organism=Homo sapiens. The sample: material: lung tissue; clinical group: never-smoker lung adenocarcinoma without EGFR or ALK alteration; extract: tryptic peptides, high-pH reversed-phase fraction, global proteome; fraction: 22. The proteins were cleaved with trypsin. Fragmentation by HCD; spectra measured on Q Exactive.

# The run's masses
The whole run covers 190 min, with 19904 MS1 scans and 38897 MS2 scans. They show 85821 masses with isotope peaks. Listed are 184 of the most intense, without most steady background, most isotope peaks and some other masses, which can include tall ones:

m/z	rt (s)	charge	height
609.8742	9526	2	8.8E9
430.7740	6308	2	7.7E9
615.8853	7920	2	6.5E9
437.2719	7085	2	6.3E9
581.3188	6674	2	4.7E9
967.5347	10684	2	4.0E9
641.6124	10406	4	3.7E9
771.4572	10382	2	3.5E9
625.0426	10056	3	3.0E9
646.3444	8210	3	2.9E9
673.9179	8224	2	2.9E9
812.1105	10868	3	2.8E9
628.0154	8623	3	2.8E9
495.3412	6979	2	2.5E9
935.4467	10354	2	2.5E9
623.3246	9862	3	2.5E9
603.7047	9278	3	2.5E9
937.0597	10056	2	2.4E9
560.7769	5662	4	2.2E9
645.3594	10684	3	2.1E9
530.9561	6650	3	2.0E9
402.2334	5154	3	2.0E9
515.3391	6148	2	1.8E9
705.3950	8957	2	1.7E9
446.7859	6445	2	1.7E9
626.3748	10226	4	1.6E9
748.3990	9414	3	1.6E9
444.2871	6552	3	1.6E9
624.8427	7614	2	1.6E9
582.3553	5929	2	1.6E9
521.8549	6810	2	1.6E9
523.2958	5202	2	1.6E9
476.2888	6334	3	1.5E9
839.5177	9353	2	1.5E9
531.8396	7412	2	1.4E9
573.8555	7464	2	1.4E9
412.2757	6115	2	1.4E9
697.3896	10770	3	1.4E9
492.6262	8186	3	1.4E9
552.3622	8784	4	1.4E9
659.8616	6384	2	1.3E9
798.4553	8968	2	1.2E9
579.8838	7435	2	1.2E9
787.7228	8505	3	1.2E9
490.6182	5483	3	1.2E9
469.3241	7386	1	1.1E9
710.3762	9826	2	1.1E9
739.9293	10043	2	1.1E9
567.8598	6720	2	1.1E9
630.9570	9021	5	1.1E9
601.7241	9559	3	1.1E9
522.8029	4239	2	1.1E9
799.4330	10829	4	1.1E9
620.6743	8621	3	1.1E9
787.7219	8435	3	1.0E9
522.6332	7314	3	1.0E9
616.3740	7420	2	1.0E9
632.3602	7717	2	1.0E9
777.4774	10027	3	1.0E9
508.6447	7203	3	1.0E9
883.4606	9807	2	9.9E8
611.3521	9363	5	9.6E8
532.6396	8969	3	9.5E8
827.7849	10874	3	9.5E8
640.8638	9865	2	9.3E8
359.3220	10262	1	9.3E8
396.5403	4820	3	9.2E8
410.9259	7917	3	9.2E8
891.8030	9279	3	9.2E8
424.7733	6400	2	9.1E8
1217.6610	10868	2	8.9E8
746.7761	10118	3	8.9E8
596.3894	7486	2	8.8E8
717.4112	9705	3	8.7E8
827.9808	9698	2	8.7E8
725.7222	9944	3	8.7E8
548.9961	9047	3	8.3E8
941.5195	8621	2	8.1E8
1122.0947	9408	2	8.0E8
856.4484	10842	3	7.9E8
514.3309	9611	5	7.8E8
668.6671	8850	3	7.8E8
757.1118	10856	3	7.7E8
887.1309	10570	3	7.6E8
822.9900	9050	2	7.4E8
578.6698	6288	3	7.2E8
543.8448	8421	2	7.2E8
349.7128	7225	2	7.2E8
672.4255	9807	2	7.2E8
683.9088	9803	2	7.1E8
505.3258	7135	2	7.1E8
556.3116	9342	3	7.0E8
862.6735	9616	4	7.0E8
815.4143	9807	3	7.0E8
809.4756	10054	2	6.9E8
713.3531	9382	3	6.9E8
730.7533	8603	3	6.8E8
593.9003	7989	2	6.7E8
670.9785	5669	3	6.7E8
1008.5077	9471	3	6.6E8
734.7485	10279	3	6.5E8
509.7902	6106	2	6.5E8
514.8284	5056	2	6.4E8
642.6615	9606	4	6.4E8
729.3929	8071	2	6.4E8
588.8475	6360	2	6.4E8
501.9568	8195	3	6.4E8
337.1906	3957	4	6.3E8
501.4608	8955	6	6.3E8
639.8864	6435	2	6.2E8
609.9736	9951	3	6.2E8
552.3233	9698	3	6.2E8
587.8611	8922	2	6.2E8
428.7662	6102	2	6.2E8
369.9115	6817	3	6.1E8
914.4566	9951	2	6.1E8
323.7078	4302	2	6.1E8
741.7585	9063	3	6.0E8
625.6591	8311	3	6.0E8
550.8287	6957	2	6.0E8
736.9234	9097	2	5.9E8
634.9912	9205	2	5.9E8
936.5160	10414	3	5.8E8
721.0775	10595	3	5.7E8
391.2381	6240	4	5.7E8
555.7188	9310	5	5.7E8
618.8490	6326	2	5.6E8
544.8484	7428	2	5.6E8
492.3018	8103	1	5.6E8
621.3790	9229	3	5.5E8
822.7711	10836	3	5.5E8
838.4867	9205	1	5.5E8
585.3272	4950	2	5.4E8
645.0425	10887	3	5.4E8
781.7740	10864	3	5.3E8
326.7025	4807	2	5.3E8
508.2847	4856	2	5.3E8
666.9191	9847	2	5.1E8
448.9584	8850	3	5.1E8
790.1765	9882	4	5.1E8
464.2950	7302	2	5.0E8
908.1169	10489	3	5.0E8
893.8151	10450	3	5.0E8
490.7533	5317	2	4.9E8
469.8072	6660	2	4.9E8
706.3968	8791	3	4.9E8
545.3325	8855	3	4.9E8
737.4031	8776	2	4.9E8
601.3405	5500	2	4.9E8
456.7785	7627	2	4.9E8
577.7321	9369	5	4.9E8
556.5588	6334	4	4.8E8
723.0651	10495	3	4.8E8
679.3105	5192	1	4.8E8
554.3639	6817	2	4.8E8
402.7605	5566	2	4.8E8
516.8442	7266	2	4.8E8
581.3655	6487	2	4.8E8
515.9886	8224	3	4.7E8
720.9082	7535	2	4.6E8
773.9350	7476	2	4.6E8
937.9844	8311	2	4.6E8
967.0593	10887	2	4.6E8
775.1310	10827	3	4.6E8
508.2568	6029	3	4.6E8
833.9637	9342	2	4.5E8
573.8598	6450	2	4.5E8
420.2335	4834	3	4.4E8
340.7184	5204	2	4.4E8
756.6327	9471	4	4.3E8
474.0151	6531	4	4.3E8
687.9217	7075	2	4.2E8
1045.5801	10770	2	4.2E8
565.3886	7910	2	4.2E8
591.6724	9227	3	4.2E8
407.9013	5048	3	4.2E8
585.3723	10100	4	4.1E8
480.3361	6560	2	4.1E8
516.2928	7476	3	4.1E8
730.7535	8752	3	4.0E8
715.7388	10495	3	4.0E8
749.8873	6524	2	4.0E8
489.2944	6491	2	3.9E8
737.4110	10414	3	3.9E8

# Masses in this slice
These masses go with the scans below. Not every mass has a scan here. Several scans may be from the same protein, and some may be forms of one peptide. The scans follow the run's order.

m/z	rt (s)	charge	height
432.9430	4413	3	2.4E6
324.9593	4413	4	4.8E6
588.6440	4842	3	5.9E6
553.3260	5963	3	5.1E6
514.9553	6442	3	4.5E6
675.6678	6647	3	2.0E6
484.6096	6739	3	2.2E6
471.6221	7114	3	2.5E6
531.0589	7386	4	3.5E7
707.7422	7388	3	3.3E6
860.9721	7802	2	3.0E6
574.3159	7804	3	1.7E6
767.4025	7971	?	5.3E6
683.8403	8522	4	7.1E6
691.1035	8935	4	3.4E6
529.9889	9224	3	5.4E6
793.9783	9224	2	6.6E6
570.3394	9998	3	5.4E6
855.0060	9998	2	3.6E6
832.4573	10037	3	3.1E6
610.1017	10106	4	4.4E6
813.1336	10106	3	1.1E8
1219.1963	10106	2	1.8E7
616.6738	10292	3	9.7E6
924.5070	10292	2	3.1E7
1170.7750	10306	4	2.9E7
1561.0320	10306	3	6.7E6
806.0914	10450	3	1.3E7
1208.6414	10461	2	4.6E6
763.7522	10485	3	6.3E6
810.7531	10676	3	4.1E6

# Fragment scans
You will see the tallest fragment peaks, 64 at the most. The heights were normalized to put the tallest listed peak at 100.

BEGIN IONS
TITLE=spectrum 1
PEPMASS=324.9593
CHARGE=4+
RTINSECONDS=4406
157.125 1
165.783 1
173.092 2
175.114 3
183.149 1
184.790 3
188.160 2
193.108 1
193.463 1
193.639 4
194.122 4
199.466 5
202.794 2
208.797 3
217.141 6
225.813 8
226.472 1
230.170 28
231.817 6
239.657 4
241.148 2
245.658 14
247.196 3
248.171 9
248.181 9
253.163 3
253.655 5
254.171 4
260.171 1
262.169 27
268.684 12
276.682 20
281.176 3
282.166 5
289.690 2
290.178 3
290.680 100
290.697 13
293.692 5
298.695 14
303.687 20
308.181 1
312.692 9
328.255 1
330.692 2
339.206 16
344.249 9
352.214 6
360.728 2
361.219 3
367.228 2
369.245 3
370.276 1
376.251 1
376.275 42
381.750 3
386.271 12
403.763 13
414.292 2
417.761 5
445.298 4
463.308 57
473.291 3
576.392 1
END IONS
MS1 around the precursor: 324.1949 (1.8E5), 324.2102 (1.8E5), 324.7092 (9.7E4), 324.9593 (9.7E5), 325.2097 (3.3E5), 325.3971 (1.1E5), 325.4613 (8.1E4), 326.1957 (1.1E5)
Annotation:
376.275 → y1 +K[TMT6plex]
463.308 → y2 +S
576.392 → y3 +L
386.271 → b1 +[TMT6plex]-R
193.639 → b1++
262.169 → b2++ +H
175.114 → b2+++
312.692 → b3++ +T
208.797 → b3+++
361.219 → b4++ +P
241.148 → b4+++
417.761 → b5++ +L
445.298 → y2-H2O
253.163 → b2-H2O++
253.655 → b2-NH3++
303.687 → b3-H2O++
352.214 → b4-H2O++
230.170 → intact tag
Leading candidate: [TMT6plex]-RHTPLSK[TMT6plex]
Est. probability: 99%
Not ruled out: none in contention
Protein: Small ubiquitin-related modifier 3 (SUMO3, P55854) (or a close relative)

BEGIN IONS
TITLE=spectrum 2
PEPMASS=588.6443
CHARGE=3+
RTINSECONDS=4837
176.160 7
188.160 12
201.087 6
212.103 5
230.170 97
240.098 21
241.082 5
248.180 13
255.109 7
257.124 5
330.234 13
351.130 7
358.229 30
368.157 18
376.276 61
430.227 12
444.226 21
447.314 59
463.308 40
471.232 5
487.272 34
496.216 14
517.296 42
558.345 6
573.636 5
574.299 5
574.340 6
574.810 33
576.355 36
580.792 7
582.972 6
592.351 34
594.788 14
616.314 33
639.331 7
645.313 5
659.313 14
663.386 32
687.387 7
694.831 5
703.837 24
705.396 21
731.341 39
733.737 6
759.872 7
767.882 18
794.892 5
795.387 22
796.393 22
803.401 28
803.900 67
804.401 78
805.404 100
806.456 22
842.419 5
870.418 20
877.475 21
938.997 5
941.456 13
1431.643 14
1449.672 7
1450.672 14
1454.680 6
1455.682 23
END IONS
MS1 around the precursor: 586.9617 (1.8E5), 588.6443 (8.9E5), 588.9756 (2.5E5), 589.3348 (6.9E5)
Annotation:
376.276 → y1 +K[TMT6plex]
447.314 → y2 +A
576.355 → y3 +E
705.396 → y4 +E
877.475 → y6 +AT
517.296 → y7++ +R
574.810 → y8++ +D
639.331 → y9++ +E
358.229 → b1 +[TMT6plex]-Q
487.272 → b2 +E
616.314 → b3 +E
731.341 → b4 +D
444.226 → b5++ +R
594.788 → b8++ +ATE
659.313 → b9++ +E
694.831 → b10++ +A
558.345 → y3-H2O
687.387 → y4-H2O
870.418 → b5-NH3
941.456 → b6-NH3
471.232 → b6-NH3++
330.234 → a1
582.972 → prec-NH3+++
201.087 → internal EA
230.170 → intact tag
Leading candidate: [TMT6plex]-QEEDRATEEAK[TMT6plex]
Est. probability: 99%
Not ruled out: none in contention
Protein: CapZ-interacting protein (RCSD1, Q6JBY9)

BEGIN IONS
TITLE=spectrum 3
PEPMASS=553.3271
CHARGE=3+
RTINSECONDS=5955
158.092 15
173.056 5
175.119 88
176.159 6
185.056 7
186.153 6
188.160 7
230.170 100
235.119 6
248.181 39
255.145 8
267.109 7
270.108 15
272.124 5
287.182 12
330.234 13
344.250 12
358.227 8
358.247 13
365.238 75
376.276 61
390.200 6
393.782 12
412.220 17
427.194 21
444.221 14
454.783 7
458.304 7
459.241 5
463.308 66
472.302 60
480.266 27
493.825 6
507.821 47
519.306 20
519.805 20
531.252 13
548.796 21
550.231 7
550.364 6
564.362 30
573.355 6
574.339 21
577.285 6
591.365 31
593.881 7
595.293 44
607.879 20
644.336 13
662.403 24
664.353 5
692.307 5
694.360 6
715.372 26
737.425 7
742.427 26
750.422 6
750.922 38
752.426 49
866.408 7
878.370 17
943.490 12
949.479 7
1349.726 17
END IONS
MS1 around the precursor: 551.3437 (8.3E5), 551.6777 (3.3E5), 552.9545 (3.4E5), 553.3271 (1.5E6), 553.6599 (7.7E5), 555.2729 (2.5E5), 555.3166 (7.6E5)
Annotation:
175.119 → y1 +R
444.221 → y4 +PGD
531.252 → y5 +S
644.336 → y6 +L
715.372 → y7 +A
943.490 → y9 +VE
358.227 → b1 +[TMT6plex]-Q
358.247 → b2++ +K[TMT6plex]
472.302 → b4++ +VE
507.821 → b5++ +A
564.362 → b6++ +L
607.879 → b7++ +S
742.427 → b10++ +PGD
158.092 → y1-NH3
427.194 → y4-NH3
330.234 → a1
270.108 → internal PGD
230.170 → intact tag
Leading candidate: [TMT6plex]-QK[TMT6plex]VEALSPGDR
Est. probability: 99%
Not ruled out: none in contention
Protein: Presequence protease, mitochondrial (PITRM1, Q5JRX3)

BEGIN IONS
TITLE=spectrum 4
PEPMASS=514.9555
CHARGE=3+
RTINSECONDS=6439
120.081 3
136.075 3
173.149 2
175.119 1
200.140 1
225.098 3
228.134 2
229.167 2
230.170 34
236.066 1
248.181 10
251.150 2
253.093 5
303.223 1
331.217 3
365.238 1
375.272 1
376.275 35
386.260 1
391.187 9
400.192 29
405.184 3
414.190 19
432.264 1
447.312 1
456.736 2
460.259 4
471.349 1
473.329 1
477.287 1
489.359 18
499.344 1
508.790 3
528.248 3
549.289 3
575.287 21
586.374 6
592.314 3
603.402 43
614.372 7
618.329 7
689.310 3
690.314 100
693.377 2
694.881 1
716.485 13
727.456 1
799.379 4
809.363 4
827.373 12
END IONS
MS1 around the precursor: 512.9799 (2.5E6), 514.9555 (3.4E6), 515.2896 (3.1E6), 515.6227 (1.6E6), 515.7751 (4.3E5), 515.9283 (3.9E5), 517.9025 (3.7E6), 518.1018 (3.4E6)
Annotation:
376.275 → y1 +K[TMT6plex]
489.359 → y2 +L
603.402 → y3 +N
716.485 → y4 +I
331.217 → b1 +[TMT6plex]-T
460.259 → b2 +E
575.287 → b3 +N[Deamidated]
690.314 → b4 +D
827.373 → b5 +H
414.190 → b5++
471.349 → y2-H2O
586.374 → y3-NH3
809.363 → b5-H2O
405.184 → b5-H2O++
303.223 → a1
432.264 → a2
799.379 → a5
200.140 → internal IN-CO
225.098 → internal DH-CO
228.134 → internal IN
251.150 → internal HI
253.093 → internal DH
230.170 → intact tag
Leading candidate: [TMT6plex]-TEN[Deamidated]DHINLK[TMT6plex]
Est. probability: 99%
Not ruled out: none in contention
Protein: Small ubiquitin-related modifier 3 (SUMO3, P55854)

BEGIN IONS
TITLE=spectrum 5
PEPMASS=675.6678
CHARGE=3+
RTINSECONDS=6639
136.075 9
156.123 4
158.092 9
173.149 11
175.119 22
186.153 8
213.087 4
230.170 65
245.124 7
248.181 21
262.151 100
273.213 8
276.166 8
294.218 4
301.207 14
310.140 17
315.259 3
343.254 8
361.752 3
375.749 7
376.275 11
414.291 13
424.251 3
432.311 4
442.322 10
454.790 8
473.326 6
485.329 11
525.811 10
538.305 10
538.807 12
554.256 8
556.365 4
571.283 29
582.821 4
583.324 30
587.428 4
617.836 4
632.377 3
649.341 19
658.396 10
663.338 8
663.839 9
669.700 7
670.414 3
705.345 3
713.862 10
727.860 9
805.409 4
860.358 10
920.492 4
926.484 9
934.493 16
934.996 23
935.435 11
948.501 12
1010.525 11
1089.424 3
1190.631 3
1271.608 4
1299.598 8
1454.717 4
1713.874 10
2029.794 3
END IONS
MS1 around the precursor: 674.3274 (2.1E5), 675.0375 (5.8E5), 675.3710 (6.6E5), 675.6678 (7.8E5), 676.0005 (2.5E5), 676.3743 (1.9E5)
Annotation:
175.119 → y1 +R
262.151 → y2 +S
571.283 → y5 +PPD
860.358 → y7 +C[Carbamidomethyl]E
1089.424 → y9 +ND
587.428 → b1 +[TMT6plex]-K[TMT6plex]
294.218 → b1++
375.749 → b2++ +Y
525.811 → b4++ +WN
583.324 → b5++ +D
663.338 → b6++ +C[Carbamidomethyl]
1454.717 → b7 +E
727.860 → b7++
158.092 → y1-NH3
245.124 → y2-NH3
554.256 → y5-NH3
310.140 → internal PPD
136.075 → Y immonium
230.170 → intact tag
663.839 → b6++ M+1
Leading candidate: [TMT6plex]-K[TMT6plex]YWNDC[Carbamidomethyl]EPPDSR
Est. probability: 99%
Not ruled out: none in contention
Protein: Histidine-rich glycoprotein (HRG, P04196)
Probably mixed in: [TMT6plex]-ALAAGGYDVEK[TMT6plex]NNSR, 3+, precursor 675.04. Ions: b2 414.291, b3 485.329, b4 556.365, b8 948.501, y8 1190.631

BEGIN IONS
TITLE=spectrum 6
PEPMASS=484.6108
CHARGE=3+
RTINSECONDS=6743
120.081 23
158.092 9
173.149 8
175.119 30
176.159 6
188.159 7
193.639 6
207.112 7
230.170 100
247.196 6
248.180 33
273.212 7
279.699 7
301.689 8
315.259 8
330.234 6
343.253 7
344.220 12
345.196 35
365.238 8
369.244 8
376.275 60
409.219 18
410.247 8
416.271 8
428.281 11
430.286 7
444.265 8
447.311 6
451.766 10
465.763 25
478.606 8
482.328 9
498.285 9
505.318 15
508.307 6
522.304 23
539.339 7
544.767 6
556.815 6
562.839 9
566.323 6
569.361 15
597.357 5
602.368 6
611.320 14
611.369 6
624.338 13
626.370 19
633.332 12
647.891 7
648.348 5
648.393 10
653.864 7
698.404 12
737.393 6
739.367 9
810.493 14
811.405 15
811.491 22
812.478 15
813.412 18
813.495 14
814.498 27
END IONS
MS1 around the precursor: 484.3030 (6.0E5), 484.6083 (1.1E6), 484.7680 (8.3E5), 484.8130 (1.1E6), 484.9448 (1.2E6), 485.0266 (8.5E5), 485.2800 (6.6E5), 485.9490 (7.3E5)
Annotation:
175.119 → y1 +R
409.219 → y3 +SF
522.304 → y4 +L
737.393 → y6 +SQ
193.639 → b1++ +[TMT6plex]-R
465.763 → b6++
158.092 → y1-NH3
633.332 → y5-NH3
482.328 → b2-NH3
569.361 → b3-NH3
698.404 → b4-NH3
556.815 → b8-H2O++
478.606 → prec-H2O+++
120.081 → F immonium
230.170 → intact tag
Leading candidate: [TMT6plex]-RLSESQLSFR
Est. probability: 99%
Not ruled out: none in contention
Protein: RNA-binding protein 14 (RBM14, Q96PK6)

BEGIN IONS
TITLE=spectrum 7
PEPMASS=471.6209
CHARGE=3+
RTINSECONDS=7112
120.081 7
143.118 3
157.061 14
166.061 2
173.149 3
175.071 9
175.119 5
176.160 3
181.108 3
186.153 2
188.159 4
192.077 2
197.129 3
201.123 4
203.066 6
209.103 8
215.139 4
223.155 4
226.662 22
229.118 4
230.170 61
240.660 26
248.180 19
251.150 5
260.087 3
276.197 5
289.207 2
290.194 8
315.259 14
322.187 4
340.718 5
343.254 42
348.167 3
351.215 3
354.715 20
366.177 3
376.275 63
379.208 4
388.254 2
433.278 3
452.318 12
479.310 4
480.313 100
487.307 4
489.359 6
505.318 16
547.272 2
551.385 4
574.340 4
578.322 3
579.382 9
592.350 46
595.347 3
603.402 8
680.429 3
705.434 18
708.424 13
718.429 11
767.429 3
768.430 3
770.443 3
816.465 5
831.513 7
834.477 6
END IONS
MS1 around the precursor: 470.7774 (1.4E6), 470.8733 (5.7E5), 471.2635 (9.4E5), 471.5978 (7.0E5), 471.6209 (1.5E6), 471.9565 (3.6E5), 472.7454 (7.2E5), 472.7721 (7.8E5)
Annotation:
376.275 → y1 +K[TMT6plex]
505.318 → y2 +E
592.350 → y3 +S
705.434 → y4 +L
834.477 → y5 +E
343.254 → b1 +[TMT6plex]-I
480.313 → b2 +H
240.660 → b2++
579.382 → b3 +V
290.194 → b3++
708.424 → b4 +E
354.715 → b4++
487.307 → y2-H2O
574.340 → y3-H2O
816.465 → y5-H2O
315.259 → a1
452.318 → a2
551.385 → a3
680.429 → a4
201.123 → internal LS
229.118 → internal VE
348.167 → internal HVE-H2O
366.177 → internal HVE
230.170 → intact tag
Leading candidate: [TMT6plex]-IHVELSEK[TMT6plex]
Est. probability: 99%
Not ruled out: none in contention
Protein: Early endosome antigen 1 (EEA1, Q15075)

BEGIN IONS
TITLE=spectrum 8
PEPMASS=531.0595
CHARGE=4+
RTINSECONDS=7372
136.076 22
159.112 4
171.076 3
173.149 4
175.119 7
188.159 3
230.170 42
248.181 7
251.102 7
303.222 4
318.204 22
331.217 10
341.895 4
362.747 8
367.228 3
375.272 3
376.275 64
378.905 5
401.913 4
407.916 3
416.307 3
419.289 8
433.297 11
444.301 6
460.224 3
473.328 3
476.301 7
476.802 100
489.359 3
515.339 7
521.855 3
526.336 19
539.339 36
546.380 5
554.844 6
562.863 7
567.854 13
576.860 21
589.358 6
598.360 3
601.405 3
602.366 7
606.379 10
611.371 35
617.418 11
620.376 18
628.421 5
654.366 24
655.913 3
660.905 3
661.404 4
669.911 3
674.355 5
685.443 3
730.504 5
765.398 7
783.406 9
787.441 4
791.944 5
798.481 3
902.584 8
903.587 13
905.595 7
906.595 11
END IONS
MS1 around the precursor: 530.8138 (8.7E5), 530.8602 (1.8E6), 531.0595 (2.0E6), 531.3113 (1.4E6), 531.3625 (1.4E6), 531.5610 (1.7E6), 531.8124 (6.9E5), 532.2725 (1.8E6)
Annotation:
376.275 → y1 +K[TMT6plex]
539.339 → y2 +Y
654.366 → y3 +D
783.406 → y4 +E
367.228 → b1 +[TMT6plex]-H
362.747 → b2++ +K[TMT6plex]
419.289 → b3++ +L
476.802 → b4++ +D
318.204 → b4+++
526.336 → b5++ +V
576.860 → b6++ +T
620.376 → b7++ +S
669.911 → b8++ +V
791.944 → b10++ +ED
765.398 → y4-H2O
567.854 → b6-H2O++
611.371 → b7-H2O++
660.905 → b8-H2O++
685.443 → internal K[TMT6plex]LDV
136.076 → Y immonium
230.170 → intact tag
661.404 → b8-H2O++ M+1
Leading candidate: [TMT6plex]-HK[TMT6plex]LDVTSVEDYK[TMT6plex]
Est. probability: 99%
Not ruled out: none in contention
Protein: T-complex protein 1 subunit epsilon (CCT5, P48643)

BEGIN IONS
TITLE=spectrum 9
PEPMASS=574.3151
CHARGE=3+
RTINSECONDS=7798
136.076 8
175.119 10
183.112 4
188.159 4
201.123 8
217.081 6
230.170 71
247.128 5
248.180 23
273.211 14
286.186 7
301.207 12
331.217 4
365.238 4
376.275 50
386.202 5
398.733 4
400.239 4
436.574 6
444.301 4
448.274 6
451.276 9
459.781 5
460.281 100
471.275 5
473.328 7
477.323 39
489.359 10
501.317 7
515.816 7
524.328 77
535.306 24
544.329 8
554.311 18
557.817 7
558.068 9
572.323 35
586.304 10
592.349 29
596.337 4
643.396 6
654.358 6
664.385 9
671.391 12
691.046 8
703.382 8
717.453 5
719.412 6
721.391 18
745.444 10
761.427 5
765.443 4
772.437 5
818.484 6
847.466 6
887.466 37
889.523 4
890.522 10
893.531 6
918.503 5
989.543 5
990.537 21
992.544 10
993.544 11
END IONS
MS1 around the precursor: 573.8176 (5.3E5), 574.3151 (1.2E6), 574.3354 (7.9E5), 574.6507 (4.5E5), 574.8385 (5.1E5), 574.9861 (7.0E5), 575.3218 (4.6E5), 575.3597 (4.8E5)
Annotation:
376.275 → y1 +K[TMT6plex]
477.323 → y2 +T
592.349 → y3 +D
721.391 → y4 +E
471.275 → b3 +[TMT6plex]-GPS
572.323 → b4 +T
671.391 → b5 +V
772.437 → b6 +T
887.466 → b7 +D
703.382 → y4-H2O
554.311 → b4-H2O
544.329 → a4
643.396 → a5
230.170 → intact tag
Leading candidate: [TMT6plex]-GPSTVTDLEDTK[TMT6plex]
Est. probability: 99%
Not ruled out: none in contention
Protein: AP-2 complex subunit alpha-2 (AP2A2, O94973)

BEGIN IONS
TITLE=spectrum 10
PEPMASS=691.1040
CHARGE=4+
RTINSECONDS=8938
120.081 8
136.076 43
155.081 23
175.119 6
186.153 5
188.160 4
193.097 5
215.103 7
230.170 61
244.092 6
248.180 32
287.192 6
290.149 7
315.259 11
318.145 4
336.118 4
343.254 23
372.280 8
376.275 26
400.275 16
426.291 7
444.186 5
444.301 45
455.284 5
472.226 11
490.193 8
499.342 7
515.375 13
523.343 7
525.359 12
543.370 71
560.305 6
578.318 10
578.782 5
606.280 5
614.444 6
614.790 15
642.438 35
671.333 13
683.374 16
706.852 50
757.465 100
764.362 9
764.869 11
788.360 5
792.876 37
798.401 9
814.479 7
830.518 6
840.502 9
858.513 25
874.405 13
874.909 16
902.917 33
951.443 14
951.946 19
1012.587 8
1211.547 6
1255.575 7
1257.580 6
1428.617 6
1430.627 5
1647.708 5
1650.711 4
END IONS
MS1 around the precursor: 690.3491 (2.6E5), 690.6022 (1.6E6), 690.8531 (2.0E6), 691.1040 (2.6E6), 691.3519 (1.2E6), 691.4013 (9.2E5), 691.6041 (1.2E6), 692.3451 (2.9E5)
Annotation:
376.275 → y1 +K[TMT6plex]
523.343 → y2 +F
683.374 → y3 +C[Carbamidomethyl]
798.401 → y4 +D
614.790 → y7++ +NC[Carbamidomethyl]R
671.333 → y8++ +I
706.852 → y9++ +A
764.362 → y10++ +D
792.876 → y11++ +G
874.405 → y12++ +Y
902.917 → y13++ +G
951.443 → y14++ +P
343.254 → b1 +[TMT6plex]-L
444.301 → b2 +T
543.370 → b3 +V
642.438 → b4 +V
757.465 → b5 +D
858.513 → b6 +T
1012.587 → b8 +PG
1211.547 → y7-NH3
606.280 → y7-NH3++
426.291 → b2-H2O
525.359 → b3-H2O
840.502 → b6-H2O
315.259 → a1
515.375 → a3
614.444 → a4
830.518 → a6
155.081 → internal PG
215.103 → internal VD
244.092 → internal GDA
318.145 → internal PGY
336.118 → internal YGD
490.193 → internal PGYGD
120.081 → F immonium
136.076 → Y immonium
230.170 → intact tag
764.869 → y10++ M+1
874.909 → y12++ M+1
951.946 → y14++ M+1
Leading candidate: [TMT6plex]-LTVVDTPGYGDAINC[Carbamidomethyl]RDC[Carbamidomethyl]FK[TMT6plex] isolated at M+2
Est. probability: 99%
Not ruled out: none in contention
Protein: Septin-2 (SEPTIN2, Q15019)

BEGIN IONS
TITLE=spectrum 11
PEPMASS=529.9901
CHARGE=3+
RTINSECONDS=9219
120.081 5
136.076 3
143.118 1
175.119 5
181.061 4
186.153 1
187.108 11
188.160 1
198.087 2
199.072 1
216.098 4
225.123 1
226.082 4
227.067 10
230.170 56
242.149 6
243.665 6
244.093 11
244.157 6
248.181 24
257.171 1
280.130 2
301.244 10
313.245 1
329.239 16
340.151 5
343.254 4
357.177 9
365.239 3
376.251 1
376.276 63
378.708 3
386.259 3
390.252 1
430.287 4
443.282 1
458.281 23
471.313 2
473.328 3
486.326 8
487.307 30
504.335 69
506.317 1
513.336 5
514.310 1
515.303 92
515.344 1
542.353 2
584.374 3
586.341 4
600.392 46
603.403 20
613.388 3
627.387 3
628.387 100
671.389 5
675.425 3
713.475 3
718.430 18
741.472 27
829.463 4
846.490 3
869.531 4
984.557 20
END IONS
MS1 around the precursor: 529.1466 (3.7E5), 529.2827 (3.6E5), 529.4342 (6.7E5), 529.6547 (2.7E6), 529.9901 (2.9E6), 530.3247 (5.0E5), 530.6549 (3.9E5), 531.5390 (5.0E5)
Annotation:
376.276 → y1 +K[TMT6plex]
504.335 → y2 +Q
603.403 → y3 +V
718.430 → y4 +D
846.490 → y5 +Q
329.239 → b1 +[TMT6plex]-V
458.281 → b2 +E
515.303 → b3 +G
628.387 → b4 +I
741.472 → b5 +L
869.531 → b6 +Q
984.557 → b7 +D
486.326 → y2-H2O
244.157 → y2-NH3++
829.463 → y5-NH3
301.244 → a1
430.287 → a2
487.307 → a3
600.392 → a4
713.475 → a5
216.098 → internal QD-CO
242.149 → internal LQ
244.093 → internal QD
357.177 → internal LQD
230.170 → intact tag
Leading candidate: [TMT6plex]-VEGILQDVQK[TMT6plex] isolated at M+1
Est. probability: 99%
Not ruled out: none in contention
Protein: DNA-binding protein RFX5 (RFX5, P48382)

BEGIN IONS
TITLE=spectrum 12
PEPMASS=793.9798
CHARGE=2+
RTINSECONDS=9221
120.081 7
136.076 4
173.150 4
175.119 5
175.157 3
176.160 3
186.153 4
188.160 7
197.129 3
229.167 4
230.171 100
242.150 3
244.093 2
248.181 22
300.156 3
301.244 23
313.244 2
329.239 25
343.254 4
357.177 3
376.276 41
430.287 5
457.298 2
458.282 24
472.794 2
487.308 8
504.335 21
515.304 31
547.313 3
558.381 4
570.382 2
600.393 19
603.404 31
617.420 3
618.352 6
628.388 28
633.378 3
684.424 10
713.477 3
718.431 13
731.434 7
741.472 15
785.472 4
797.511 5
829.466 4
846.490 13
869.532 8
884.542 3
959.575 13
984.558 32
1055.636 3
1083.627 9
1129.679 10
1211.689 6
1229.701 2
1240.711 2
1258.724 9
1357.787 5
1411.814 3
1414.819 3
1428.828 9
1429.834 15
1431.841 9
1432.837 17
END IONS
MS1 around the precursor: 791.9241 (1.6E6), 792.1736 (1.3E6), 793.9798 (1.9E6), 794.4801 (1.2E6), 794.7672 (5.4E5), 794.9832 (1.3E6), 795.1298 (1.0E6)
Annotation:
376.276 → y1 +K[TMT6plex]
504.335 → y2 +Q
603.404 → y3 +V
718.431 → y4 +D
846.490 → y5 +Q
959.575 → y6 +L
1129.679 → y8 +GI
1258.724 → y9 +E
329.239 → b1 +[TMT6plex]-V
458.282 → b2 +E
515.304 → b3 +G
628.388 → b4 +I
741.472 → b5 +L
869.532 → b6 +Q
984.558 → b7 +D
1083.627 → b8 +V
1211.689 → b9 +Q
829.466 → y5-NH3
1055.636 → y7-NH3
1240.711 → y9-H2O
301.244 → a1
430.287 → a2
487.308 → a3
600.393 → a4
713.477 → a5
785.472 → prec-NH3++
242.150 → internal LQ
244.093 → internal QD
300.156 → internal EGI
357.177 → internal LQD
230.171 → intact tag
Leading candidate: [TMT6plex]-VEGILQDVQK[TMT6plex]
Est. probability: 99%
Not ruled out: none in contention
Protein: DNA-binding protein RFX5 (RFX5, P48382)

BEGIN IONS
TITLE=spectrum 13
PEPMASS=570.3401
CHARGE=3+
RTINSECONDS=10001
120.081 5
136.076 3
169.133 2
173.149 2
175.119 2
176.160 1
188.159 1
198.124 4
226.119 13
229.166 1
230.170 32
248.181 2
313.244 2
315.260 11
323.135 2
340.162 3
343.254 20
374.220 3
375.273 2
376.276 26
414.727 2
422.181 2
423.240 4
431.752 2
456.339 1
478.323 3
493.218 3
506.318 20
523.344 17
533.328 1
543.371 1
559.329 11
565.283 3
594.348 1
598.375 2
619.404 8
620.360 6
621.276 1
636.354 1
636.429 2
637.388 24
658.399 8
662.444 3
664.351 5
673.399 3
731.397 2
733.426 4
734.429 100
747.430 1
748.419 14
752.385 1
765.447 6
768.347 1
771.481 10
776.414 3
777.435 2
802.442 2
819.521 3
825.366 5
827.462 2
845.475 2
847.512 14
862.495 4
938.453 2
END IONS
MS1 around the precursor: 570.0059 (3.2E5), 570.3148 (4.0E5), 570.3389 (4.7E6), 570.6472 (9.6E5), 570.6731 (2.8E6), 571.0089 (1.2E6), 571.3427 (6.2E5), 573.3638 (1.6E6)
Annotation:
376.276 → y1 +K[TMT6plex]
523.344 → y2 +F
637.388 → y3 +N
765.447 → y4 +Q
862.495 → y5 +P
431.752 → y5++
343.254 → b1 +[TMT6plex]-I
506.318 → b2 +Y
619.404 → b3 +L
734.429 → b4 +D
847.512 → b5 +L
620.360 → y3-NH3
747.430 → y4-H2O
748.419 → y4-NH3
845.475 → y5-NH3
423.240 → y5-NH3++
315.260 → a1
478.323 → a2
819.521 → a5
198.124 → internal PQ-CO
226.119 → internal PQ
340.162 → internal PQN
120.081 → F immonium
136.076 → Y immonium
230.170 → intact tag
Leading candidate: [TMT6plex]-IYLDLPQNFK[TMT6plex]
Est. probability: 99%
Not ruled out: none in contention
Protein: E3 ubiquitin-protein ligase RNF14 (RNF14, Q9UBS8)

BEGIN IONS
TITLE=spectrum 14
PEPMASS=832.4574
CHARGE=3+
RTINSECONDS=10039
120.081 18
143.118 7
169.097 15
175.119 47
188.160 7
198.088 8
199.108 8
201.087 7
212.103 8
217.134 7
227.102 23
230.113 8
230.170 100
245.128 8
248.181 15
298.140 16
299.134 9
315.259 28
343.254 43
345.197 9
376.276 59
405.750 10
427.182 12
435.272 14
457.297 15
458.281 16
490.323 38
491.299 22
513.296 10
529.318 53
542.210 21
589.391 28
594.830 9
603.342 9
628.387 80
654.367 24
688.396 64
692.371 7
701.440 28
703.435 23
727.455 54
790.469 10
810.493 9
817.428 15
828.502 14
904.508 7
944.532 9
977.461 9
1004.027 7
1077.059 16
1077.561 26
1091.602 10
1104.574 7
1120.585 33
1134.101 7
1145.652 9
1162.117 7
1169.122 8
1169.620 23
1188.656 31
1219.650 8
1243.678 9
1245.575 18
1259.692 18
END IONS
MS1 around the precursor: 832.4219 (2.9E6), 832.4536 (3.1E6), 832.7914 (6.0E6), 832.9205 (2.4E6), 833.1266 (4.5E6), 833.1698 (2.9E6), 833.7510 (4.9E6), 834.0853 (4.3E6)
Annotation:
175.119 → y1 +R
435.272 → y3 +FI
692.371 → y5 +QE
603.342 → y9++
688.396 → y11++ +VA
1077.059 → y18++
343.254 → b1 +[TMT6plex]-I
490.323 → b2 +F
589.391 → b3 +V
703.435 → b4 +N
790.469 → b5 +S
904.508 → b6 +N
1120.585 → b8 +TD
1219.650 → b9 +V
944.532 → y7-NH3
1091.602 → y8-NH3
1188.656 → y9-NH3
594.830 → y9-NH3++
1259.692 → y10-NH3
315.259 → a1
120.081 → F immonium
230.170 → intact tag
1077.561 → y18++ M+1
Leading candidate: [TMT6plex]-IFVNSNTDVAPFLRQEFIR
Est. probability: 99%
Not ruled out: none in contention
Protein: Probable ATP-dependent RNA helicase DDX27 (DDX27, Q96GQ7)

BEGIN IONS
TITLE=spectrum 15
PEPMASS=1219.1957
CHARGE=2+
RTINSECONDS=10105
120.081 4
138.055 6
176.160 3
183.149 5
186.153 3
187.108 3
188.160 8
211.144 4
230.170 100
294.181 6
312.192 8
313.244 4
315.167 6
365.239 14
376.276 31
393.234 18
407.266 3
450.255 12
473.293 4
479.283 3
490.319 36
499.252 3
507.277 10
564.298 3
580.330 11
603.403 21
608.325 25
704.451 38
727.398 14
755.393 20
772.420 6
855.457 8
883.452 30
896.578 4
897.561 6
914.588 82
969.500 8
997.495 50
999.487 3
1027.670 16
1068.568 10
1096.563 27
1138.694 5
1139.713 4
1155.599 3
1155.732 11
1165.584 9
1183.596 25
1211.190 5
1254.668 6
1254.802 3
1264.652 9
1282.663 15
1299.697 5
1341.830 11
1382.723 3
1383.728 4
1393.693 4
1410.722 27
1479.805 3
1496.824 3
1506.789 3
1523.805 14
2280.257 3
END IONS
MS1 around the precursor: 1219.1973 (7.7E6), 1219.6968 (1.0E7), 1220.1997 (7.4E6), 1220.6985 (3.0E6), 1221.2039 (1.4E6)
Annotation:
376.276 → y1 +K[TMT6plex]
490.319 → y2 +N
603.403 → y3 +L
704.451 → y4 +T
914.588 → y6 +PI
1027.670 → y7 +L
1155.732 → y8 +Q
1254.802 → y9 +V
1341.830 → y10 +S
393.234 → b1 +[TMT6plex]-Y
450.255 → b2 +G
507.277 → b3 +G
608.325 → b4 +T
755.393 → b5 +F
883.452 → b6 +Q
997.495 → b7 +N
1096.563 → b8 +V
1183.596 → b9 +S
1282.663 → b10 +V
1410.722 → b11 +Q
1523.805 → b12 +L
473.293 → y2-NH3
896.578 → y6-H2O
897.561 → y6-NH3
1138.694 → y8-NH3
1165.584 → b9-H2O
1264.652 → b10-H2O
1393.693 → b11-NH3
1506.789 → b12-NH3
365.239 → a1
479.283 → a3
580.330 → a4
727.398 → a5
855.457 → a6
969.500 → a7
1068.568 → a8
1155.599 → a9
1254.668 → a10
1382.723 → a11
183.149 → internal LP-CO
187.108 → internal VS
211.144 → internal LP
294.181 → internal PIT-H2O
312.192 → internal PIT
315.167 → internal SVQ
120.081 → F immonium
230.170 → intact tag
1383.728 → a11 M+1
Leading candidate: [TMT6plex]-YGGTFQNVSVQLPITLNK[TMT6plex]
Est. probability: 99%
Not ruled out: none in contention
Protein: AP-2 complex subunit alpha-2 (AP2A2, O94973)

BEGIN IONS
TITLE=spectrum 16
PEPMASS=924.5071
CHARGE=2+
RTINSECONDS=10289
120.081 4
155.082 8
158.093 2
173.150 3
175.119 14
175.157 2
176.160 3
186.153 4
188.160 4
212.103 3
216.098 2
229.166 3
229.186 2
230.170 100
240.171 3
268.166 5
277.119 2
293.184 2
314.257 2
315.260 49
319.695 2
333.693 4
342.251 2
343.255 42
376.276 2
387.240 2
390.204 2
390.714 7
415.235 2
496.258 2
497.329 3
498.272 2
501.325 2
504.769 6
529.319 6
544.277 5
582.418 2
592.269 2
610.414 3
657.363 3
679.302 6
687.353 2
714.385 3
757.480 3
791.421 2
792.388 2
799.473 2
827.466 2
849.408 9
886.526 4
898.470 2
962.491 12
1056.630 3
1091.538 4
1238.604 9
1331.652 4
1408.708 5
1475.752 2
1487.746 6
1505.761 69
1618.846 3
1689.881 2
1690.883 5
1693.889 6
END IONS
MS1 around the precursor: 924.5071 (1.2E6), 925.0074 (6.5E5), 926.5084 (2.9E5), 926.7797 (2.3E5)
Annotation:
175.119 → y1 +R
592.269 → y5
679.302 → y6 +S
792.388 → y7 +I
849.408 → y8 +G
962.491 → y9 +L
1091.538 → y10 +E
1238.604 → y11 +F
1408.708 → y13 +GI
1505.761 → y14 +P
343.255 → b1 +[TMT6plex]-I
497.329 → b3 +PG
610.414 → b4 +I
757.480 → b5 +F
886.526 → b6 +E
1056.630 → b8 +LG
158.093 → y1-NH3
1487.746 → y14-H2O
315.260 → a1
582.418 → a4
155.082 → internal PG
216.098 → internal SQ
268.166 → internal PGI
277.119 → internal FE
390.204 → internal IFE
415.235 → internal PGIF
544.277 → internal PGIFE
657.363 → internal PGIFEL
120.081 → F immonium
230.170 → intact tag
Leading candidate: [TMT6plex]-IPGIFELGISSQSDR
Est. probability: 99%
Not ruled out: none in contention
Protein: Complement component C8 beta chain (C8B, P07358)

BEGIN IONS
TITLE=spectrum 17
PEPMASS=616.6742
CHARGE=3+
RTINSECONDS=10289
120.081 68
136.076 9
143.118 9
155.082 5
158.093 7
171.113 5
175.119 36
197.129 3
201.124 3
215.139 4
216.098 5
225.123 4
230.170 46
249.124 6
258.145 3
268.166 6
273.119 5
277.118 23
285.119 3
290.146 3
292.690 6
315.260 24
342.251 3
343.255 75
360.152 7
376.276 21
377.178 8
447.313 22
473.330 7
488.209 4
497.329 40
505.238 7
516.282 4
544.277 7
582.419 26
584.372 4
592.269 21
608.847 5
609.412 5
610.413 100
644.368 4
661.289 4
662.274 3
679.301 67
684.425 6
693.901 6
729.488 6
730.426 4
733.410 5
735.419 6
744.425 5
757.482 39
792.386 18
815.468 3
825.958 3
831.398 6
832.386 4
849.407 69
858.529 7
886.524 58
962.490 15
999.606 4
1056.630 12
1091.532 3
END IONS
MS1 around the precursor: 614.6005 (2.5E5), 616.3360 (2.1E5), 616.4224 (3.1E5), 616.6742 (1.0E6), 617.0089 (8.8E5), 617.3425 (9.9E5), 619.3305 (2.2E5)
Same neutral mass as scan 16, in a different charge state and at about the same time. The peaks in common include scan 16's b8, y1, y5, y6, y7, y8, y9 and y10.
Annotation:
175.119 → y1 +R
290.146 → y2 +D
377.178 → y3 +S
505.238 → y4 +Q
592.269 → y5 +S
679.301 → y6 +S
792.386 → y7 +I
849.407 → y8 +G
962.490 → y9 +L
1091.532 → y10 +E
343.255 → b1 +[TMT6plex]-I
497.329 → b3 +PG
610.413 → b4 +I
757.482 → b5 +F
886.524 → b6 +E
999.606 → b7 +L
1056.630 → b8 +G
158.093 → y1-NH3
273.119 → y2-NH3
360.152 → y3-NH3
488.209 → y4-NH3
661.289 → y6-H2O
662.274 → y6-NH3
831.398 → y8-H2O
832.386 → y8-NH3
315.260 → a1
582.419 → a4
729.488 → a5
858.529 → a6
143.118 → internal GI-CO
155.082 → internal PG
171.113 → internal GI
201.124 → internal IS
216.098 → internal SQ
249.124 → internal FE-CO
258.145 → internal GIS
268.166 → internal PGI
277.118 → internal FE
544.277 → internal PGIFE
120.081 → F immonium
230.170 → intact tag
Leading candidate: [TMT6plex]-IPGIFELGISSQSDR
Est. probability: 99%
Not ruled out: none in contention
Protein: Complement component C8 beta chain (C8B, P07358)

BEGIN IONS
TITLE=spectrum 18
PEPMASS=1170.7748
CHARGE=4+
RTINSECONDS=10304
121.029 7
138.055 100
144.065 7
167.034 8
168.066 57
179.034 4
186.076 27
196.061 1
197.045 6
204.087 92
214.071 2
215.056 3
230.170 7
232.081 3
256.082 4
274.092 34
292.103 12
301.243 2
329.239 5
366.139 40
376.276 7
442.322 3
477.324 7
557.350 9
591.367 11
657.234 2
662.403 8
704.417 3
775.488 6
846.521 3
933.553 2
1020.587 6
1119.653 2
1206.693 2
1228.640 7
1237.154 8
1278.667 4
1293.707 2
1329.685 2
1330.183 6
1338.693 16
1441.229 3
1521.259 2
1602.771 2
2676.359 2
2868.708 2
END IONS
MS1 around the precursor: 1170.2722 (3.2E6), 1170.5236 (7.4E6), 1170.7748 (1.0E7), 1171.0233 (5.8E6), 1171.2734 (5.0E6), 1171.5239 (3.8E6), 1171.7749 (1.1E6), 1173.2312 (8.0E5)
Annotation:
376.276 → y1 +K[TMT6plex]
477.324 → y2 +T
591.367 → y3 +N
662.403 → y4 +A
775.488 → y5 +L
846.521 → y6 +A
933.553 → y7 +S
1020.587 → y8 +S
1119.653 → y9 +V
1206.693 → y10 +S
329.239 → b1 +[TMT6plex]-V
442.322 → b2 +I
557.350 → b3 +D
704.417 → b4 +F
301.243 → a1
138.055 → HexNAc fragment oxonium
144.065 → HexNAc fragment oxonium
168.066 → HexNAc-2H2O oxonium
186.076 → HexNAc-H2O oxonium
204.087 → HexNAc oxonium
274.092 → NeuAc-H2O oxonium
292.103 → NeuAc oxonium
366.139 → HexHexNAc oxonium
657.234 → HexHexNAcNeuAc oxonium
1237.154 → Y0++
1338.693 → Y1++
1521.259 → Y3++
2676.359 → Y1
230.170 → intact tag
Leading candidate: [TMT6plex]-VIDFN[Glycan:HexNAc4Hex5NeuAc2]C[Carbamidomethyl]TTSSVSSALANTK[TMT6plex] isolated at M+2
Est. probability: 90%
Not ruled out: none in contention
Protein: Histidine-rich glycoprotein (HRG, P04196)

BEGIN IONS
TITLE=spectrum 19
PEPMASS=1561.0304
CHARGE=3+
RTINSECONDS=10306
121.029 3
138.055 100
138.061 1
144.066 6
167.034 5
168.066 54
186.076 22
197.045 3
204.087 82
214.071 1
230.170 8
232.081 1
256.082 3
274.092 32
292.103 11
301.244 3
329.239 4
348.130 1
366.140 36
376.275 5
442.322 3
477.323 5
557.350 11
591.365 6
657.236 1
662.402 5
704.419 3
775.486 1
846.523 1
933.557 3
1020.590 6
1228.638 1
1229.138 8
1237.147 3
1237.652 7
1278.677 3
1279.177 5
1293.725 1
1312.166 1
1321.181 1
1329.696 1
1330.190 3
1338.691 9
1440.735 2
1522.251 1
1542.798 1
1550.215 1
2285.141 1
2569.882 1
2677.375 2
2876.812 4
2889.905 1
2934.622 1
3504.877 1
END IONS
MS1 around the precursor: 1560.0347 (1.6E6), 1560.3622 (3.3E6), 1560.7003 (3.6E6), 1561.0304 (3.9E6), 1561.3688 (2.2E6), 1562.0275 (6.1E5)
Annotation:
376.275 → y1 +K[TMT6plex]
477.323 → y2 +T
591.365 → y3 +N
662.402 → y4 +A
775.486 → y5 +L
846.523 → y6 +A
933.557 → y7 +S
1020.590 → y8 +S
1293.725 → y11 +SSV
329.239 → b1 +[TMT6plex]-V
442.322 → b2 +I
557.350 → b3 +D
704.419 → b4 +F
301.244 → a1
138.055 → HexNAc fragment oxonium
144.066 → HexNAc fragment oxonium
168.066 → HexNAc-2H2O oxonium
186.076 → HexNAc-H2O oxonium
204.087 → HexNAc oxonium
274.092 → NeuAc-H2O oxonium
292.103 → NeuAc oxonium
366.140 → HexHexNAc oxonium
657.236 → HexHexNAcNeuAc oxonium
1237.147 → Y0++
1338.691 → Y1++
230.170 → intact tag
1237.652 → Y0++ M+1
Leading candidate: [TMT6plex]-VIDFNC[Carbamidomethyl]TTSSVSSALANTK[TMT6plex] with an N-glycan of about 2206 Da, composition not settled, taking the precursor as the M+2 isotope peak
Est. probability: 90%
Not ruled out: none in contention
Protein: Histidine-rich glycoprotein (HRG, P04196)

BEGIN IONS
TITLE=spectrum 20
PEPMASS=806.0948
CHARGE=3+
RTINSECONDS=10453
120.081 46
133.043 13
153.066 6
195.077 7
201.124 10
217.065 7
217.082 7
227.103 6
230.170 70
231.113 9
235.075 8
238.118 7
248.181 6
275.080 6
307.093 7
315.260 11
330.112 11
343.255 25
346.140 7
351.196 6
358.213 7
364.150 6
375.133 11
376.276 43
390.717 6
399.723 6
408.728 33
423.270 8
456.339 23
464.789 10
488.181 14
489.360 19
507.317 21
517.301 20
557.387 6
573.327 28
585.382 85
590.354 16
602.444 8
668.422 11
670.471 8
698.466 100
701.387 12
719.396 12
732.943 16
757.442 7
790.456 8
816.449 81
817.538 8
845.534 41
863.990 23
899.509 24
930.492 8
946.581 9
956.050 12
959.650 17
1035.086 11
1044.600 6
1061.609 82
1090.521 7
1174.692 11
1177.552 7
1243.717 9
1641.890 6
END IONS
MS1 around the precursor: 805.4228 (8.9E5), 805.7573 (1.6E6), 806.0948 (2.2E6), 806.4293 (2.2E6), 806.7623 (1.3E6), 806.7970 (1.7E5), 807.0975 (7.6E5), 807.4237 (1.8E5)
Annotation:
376.276 → y1 +K[TMT6plex]
489.360 → y2 +I
602.444 → y3 +I
959.650 → y6 +PFL
668.422 → y9++ +YGR
732.943 → y10++ +E
790.456 → y11++ +D
863.990 → y12++ +F
899.509 → y13++ +A
956.050 → y14++ +L
1035.086 → y16++ +GT
330.112 → b3-H2O
488.181 → b5-H2O
358.213 → internal PFL
120.081 → F immonium
230.170 → intact tag
Leading candidate: [Acetyl]-ASM[Oxidation]GTLAFDEYGRPFLIIK[TMT6plex]
Est. probability: 99%
Not ruled out: none in contention
Protein: T-complex protein 1 subunit epsilon (CCT5, P48643)

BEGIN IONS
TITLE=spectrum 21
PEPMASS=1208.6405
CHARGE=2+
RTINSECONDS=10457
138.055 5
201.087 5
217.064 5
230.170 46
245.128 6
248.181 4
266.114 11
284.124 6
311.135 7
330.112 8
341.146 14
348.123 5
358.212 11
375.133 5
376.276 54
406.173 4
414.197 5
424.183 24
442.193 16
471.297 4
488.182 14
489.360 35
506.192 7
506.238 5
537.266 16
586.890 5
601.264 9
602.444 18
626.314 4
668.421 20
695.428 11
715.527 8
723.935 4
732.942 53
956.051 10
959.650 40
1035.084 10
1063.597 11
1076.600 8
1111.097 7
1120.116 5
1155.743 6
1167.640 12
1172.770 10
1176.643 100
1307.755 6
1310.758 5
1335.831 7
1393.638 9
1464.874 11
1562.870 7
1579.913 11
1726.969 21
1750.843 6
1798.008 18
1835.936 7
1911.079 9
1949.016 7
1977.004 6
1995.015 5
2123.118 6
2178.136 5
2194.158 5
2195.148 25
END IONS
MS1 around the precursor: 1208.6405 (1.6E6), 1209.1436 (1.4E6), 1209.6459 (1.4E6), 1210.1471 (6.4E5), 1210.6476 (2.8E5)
Same neutral mass as scan 20, at another charge and at about the same time. Shared peaks include that scan's y1, y2, y3, y6, y9++, y10++, y14++ and y16++.
Annotation:
376.276 → y1 +K[TMT6plex]
489.360 → y2 +I
602.444 → y3 +I
715.527 → y4 +L
959.650 → y6 +PF
1172.770 → y8 +GR
1335.831 → y9 +Y
668.421 → y9++
1464.874 → y10 +E
732.942 → y10++
1579.913 → y11 +D
1726.969 → y12 +F
1798.008 → y13 +A
1911.079 → y14 +L
956.051 → y14++
1035.084 → y16++ +GT
201.087 → b2 +[Acetyl]-AS
348.123 → b3 +M[Oxidation]
506.192 → b5 +GT
1155.743 → y8-NH3
723.935 → y10-H2O++
1562.870 → y11-NH3
284.124 → b3-CH4SO
330.112 → b3-H2O
341.146 → b4-CH4SO
442.193 → b5-CH4SO
488.182 → b5-H2O
601.264 → b6-H2O
626.314 → b7-CH4SO
1393.638 → b13-CH4SO
1750.843 → b16-CH4SO
1977.004 → b18-CH4SO
1176.643 → prec-CH4SO++
245.128 → internal PF
358.212 → internal PFL
471.297 → internal PFLI
506.238 → internal EYGR
230.170 → intact tag
Leading candidate: [Acetyl]-ASM[Oxidation]GTLAFDEYGRPFLIIK[TMT6plex]
Est. probability: 99%
Not ruled out: none in contention
Protein: T-complex protein 1 subunit epsilon (CCT5, P48643)

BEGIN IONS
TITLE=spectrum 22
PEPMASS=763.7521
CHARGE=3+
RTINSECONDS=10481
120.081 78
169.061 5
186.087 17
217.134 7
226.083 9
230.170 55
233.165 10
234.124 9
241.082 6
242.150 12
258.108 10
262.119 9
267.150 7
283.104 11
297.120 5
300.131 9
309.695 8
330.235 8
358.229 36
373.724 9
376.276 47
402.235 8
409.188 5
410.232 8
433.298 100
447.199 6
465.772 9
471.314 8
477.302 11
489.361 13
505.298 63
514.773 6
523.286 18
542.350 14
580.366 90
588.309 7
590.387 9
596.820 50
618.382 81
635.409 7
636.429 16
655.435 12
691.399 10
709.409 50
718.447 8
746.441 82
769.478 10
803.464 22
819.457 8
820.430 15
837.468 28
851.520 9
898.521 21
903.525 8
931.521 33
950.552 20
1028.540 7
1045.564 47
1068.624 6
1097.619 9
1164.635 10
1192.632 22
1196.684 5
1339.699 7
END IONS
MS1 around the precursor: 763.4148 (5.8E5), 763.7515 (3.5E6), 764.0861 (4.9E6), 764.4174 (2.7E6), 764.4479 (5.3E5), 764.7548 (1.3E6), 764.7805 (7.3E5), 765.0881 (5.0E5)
Annotation:
376.276 → y1 +K[TMT6plex]
433.298 → y2 +G
580.366 → y3 +F
709.409 → y4 +E
837.468 → y5 +Q
950.552 → y6 +L
1097.619 → y7 +F
358.229 → b1 +[TMT6plex]-Q
505.298 → b2 +F
618.382 → b3 +L
746.441 → b4 +Q
803.464 → b5 +G
931.521 → b6 +Q
1045.564 → b7 +N
1192.632 → b8 +F
1339.699 → b9 +F
691.399 → y4-H2O
819.457 → y5-H2O
410.232 → y5-H2O++
1028.540 → b7-NH3
330.235 → a1
477.302 → a2
590.387 → a3
718.447 → a4
903.525 → a6
1164.635 → a8
186.087 → internal QG
234.124 → internal NF-CO
242.150 → internal LQ
258.108 → internal QE
262.119 → internal NF
300.131 → internal GQN
409.188 → internal NFF
447.199 → internal GQNF
120.081 → F immonium
230.170 → intact tag
Leading candidate: [TMT6plex]-QFLQGQNFFLQEFGK[TMT6plex]
Est. probability: 99%
Not ruled out: none in contention
Protein: Alpha-mannosidase 2C1 (MAN2C1, Q9NTJ4)

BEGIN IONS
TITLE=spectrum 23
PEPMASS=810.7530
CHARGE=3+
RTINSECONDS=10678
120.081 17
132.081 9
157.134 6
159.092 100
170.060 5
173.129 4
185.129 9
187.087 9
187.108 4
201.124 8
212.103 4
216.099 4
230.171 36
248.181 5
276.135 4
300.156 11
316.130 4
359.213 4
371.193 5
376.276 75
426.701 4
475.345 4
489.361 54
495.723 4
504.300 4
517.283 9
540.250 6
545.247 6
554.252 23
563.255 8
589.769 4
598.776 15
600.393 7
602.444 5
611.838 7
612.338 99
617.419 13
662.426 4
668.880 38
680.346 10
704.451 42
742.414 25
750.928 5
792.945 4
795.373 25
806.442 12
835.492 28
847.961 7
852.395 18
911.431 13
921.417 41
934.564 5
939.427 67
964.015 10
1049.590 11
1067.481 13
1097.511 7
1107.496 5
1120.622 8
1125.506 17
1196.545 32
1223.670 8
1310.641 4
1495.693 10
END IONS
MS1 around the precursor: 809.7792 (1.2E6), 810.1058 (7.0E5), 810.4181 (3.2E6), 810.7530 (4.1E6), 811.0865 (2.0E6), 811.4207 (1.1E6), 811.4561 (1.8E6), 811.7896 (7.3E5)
Annotation:
376.276 → y1 +K[TMT6plex]
489.361 → y2 +L
617.419 → y3 +Q
704.451 → y4 +S
835.492 → y5 +M
934.564 → y6 +V
1049.590 → y7 +D
1120.622 → y8 +A
359.213 → b1 +[TMT6plex]-E
517.283 → b3 +GT
680.346 → b4 +Y
795.373 → b5 +D
852.395 → b6 +G
939.427 → b7 +S
1125.506 → b8 +W
1196.545 → b9 +A
1495.693 → b12 +LAD
600.393 → y3-NH3
921.417 → b7-H2O
1107.496 → b8-H2O
911.431 → a7
1097.511 → a8
157.134 → internal AL-CO
185.129 → internal AL
216.099 → internal SQ
300.156 → internal LAD
371.193 → internal ALAD
159.092 → W immonium
230.171 → intact tag
Leading candidate: [TMT6plex]-EGTYDGSWALADVMSQLK[TMT6plex] isolated at M+1
Est. probability: 99%
Not ruled out: none in contention
Protein: Probable ATP-dependent RNA helicase DDX27 (DDX27, Q96GQ7)

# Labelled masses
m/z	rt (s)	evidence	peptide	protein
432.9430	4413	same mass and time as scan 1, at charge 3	[TMT6plex]-RHTPLSK[TMT6plex]	SUMO3 (or a close relative)
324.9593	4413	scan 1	[TMT6plex]-RHTPLSK[TMT6plex]	SUMO3 (or a close relative)
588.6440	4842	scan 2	[TMT6plex]-QEEDRATEEAK[TMT6plex]	RCSD1
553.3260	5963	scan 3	[TMT6plex]-QK[TMT6plex]VEALSPGDR	PITRM1
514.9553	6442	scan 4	[TMT6plex]-TEN[Deamidated]DHINLK[TMT6plex]	SUMO3
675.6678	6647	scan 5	[TMT6plex]-K[TMT6plex]YWNDC[Carbamidomethyl]EPPDSR	HRG
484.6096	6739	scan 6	[TMT6plex]-RLSESQLSFR	RBM14
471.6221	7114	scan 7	[TMT6plex]-IHVELSEK[TMT6plex]	EEA1
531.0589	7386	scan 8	[TMT6plex]-HK[TMT6plex]LDVTSVEDYK[TMT6plex]	CCT5
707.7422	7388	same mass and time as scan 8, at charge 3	[TMT6plex]-HK[TMT6plex]LDVTSVEDYK[TMT6plex]	CCT5
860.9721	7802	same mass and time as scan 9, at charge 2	[TMT6plex]-GPSTVTDLEDTK[TMT6plex]	AP2A2
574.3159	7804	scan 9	[TMT6plex]-GPSTVTDLEDTK[TMT6plex]	AP2A2
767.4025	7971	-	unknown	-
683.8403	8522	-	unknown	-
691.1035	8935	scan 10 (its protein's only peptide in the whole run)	[TMT6plex]-LTVVDTPGYGDAINC[Carbamidomethyl]RDC[Carbamidomethyl]FK[TMT6plex] isolated at M+2	SEPTIN2 (rests on one peptide)
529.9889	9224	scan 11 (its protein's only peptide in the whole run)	[TMT6plex]-VEGILQDVQK[TMT6plex] isolated at M+1	RFX5 (rests on one peptide)
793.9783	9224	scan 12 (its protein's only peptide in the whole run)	[TMT6plex]-VEGILQDVQK[TMT6plex]	RFX5 (rests on one peptide)
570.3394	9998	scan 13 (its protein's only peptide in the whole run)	[TMT6plex]-IYLDLPQNFK[TMT6plex]	RNF14 (rests on one peptide)
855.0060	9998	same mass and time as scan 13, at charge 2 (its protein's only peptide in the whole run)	[TMT6plex]-IYLDLPQNFK[TMT6plex]	RNF14 (rests on one peptide)
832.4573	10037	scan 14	[TMT6plex]-IFVNSNTDVAPFLRQEFIR	DDX27
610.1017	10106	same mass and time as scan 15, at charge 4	[TMT6plex]-YGGTFQNVSVQLPITLNK[TMT6plex]	AP2A2
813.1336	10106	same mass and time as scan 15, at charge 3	[TMT6plex]-YGGTFQNVSVQLPITLNK[TMT6plex]	AP2A2
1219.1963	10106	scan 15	[TMT6plex]-YGGTFQNVSVQLPITLNK[TMT6plex]	AP2A2
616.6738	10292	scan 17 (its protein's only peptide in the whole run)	[TMT6plex]-IPGIFELGISSQSDR	C8B (rests on one peptide)
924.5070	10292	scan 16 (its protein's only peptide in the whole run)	[TMT6plex]-IPGIFELGISSQSDR	C8B (rests on one peptide)
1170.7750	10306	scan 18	[TMT6plex]-VIDFN[Glycan:HexNAc4Hex5NeuAc2]C[Carbamidomethyl]TTSSVSSALANTK[TMT6plex] isolated at M+2	HRG
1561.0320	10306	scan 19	[TMT6plex]-VIDFNC[Carbamidomethyl]TTSSVSSALANTK[TMT6plex] carrying about 2206 Da of N-glycan of unsettled composition, taking the precursor as the M+2 isotope peak	HRG
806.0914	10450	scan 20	[Acetyl]-ASM[Oxidation]GTLAFDEYGRPFLIIK[TMT6plex]	CCT5
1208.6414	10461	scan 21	[Acetyl]-ASM[Oxidation]GTLAFDEYGRPFLIIK[TMT6plex]	CCT5
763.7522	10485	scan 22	[TMT6plex]-QFLQGQNFFLQEFGK[TMT6plex]	MAN2C1
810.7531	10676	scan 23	[TMT6plex]-EGTYDGSWALADVMSQLK[TMT6plex] isolated at M+1	DDX27

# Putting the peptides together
- Scans 1 and 4: 2 peptides of Small ubiquitin-related modifier 3 (SUMO3, P55854). These scans cover residues 12-20 and 35-41 of its 103 residues. 1 of the peptides could also come from a close relative.
- Scans 5, 18 and 19: 2 peptides of Histidine-rich glycoprotein (HRG, P04196). These scans cover residues 84-95 and 121-139 of its 525 residues.
- Scans 8, 20 and 21: 2 peptides of T-complex protein 1 subunit epsilon (CCT5, P48643). These scans cover residues 2-20 and 264-275 of its 541 residues.
- Scans 9 and 15: 2 peptides of AP-2 complex subunit alpha-2 (AP2A2, O94973). These scans cover residues 620-631 and 808-825 of its 939 residues.
- Scans 14 and 23: 2 peptides of Probable ATP-dependent RNA helicase DDX27 (DDX27, Q96GQ7). These scans cover residues 61-78 and 392-410 of its 765 residues.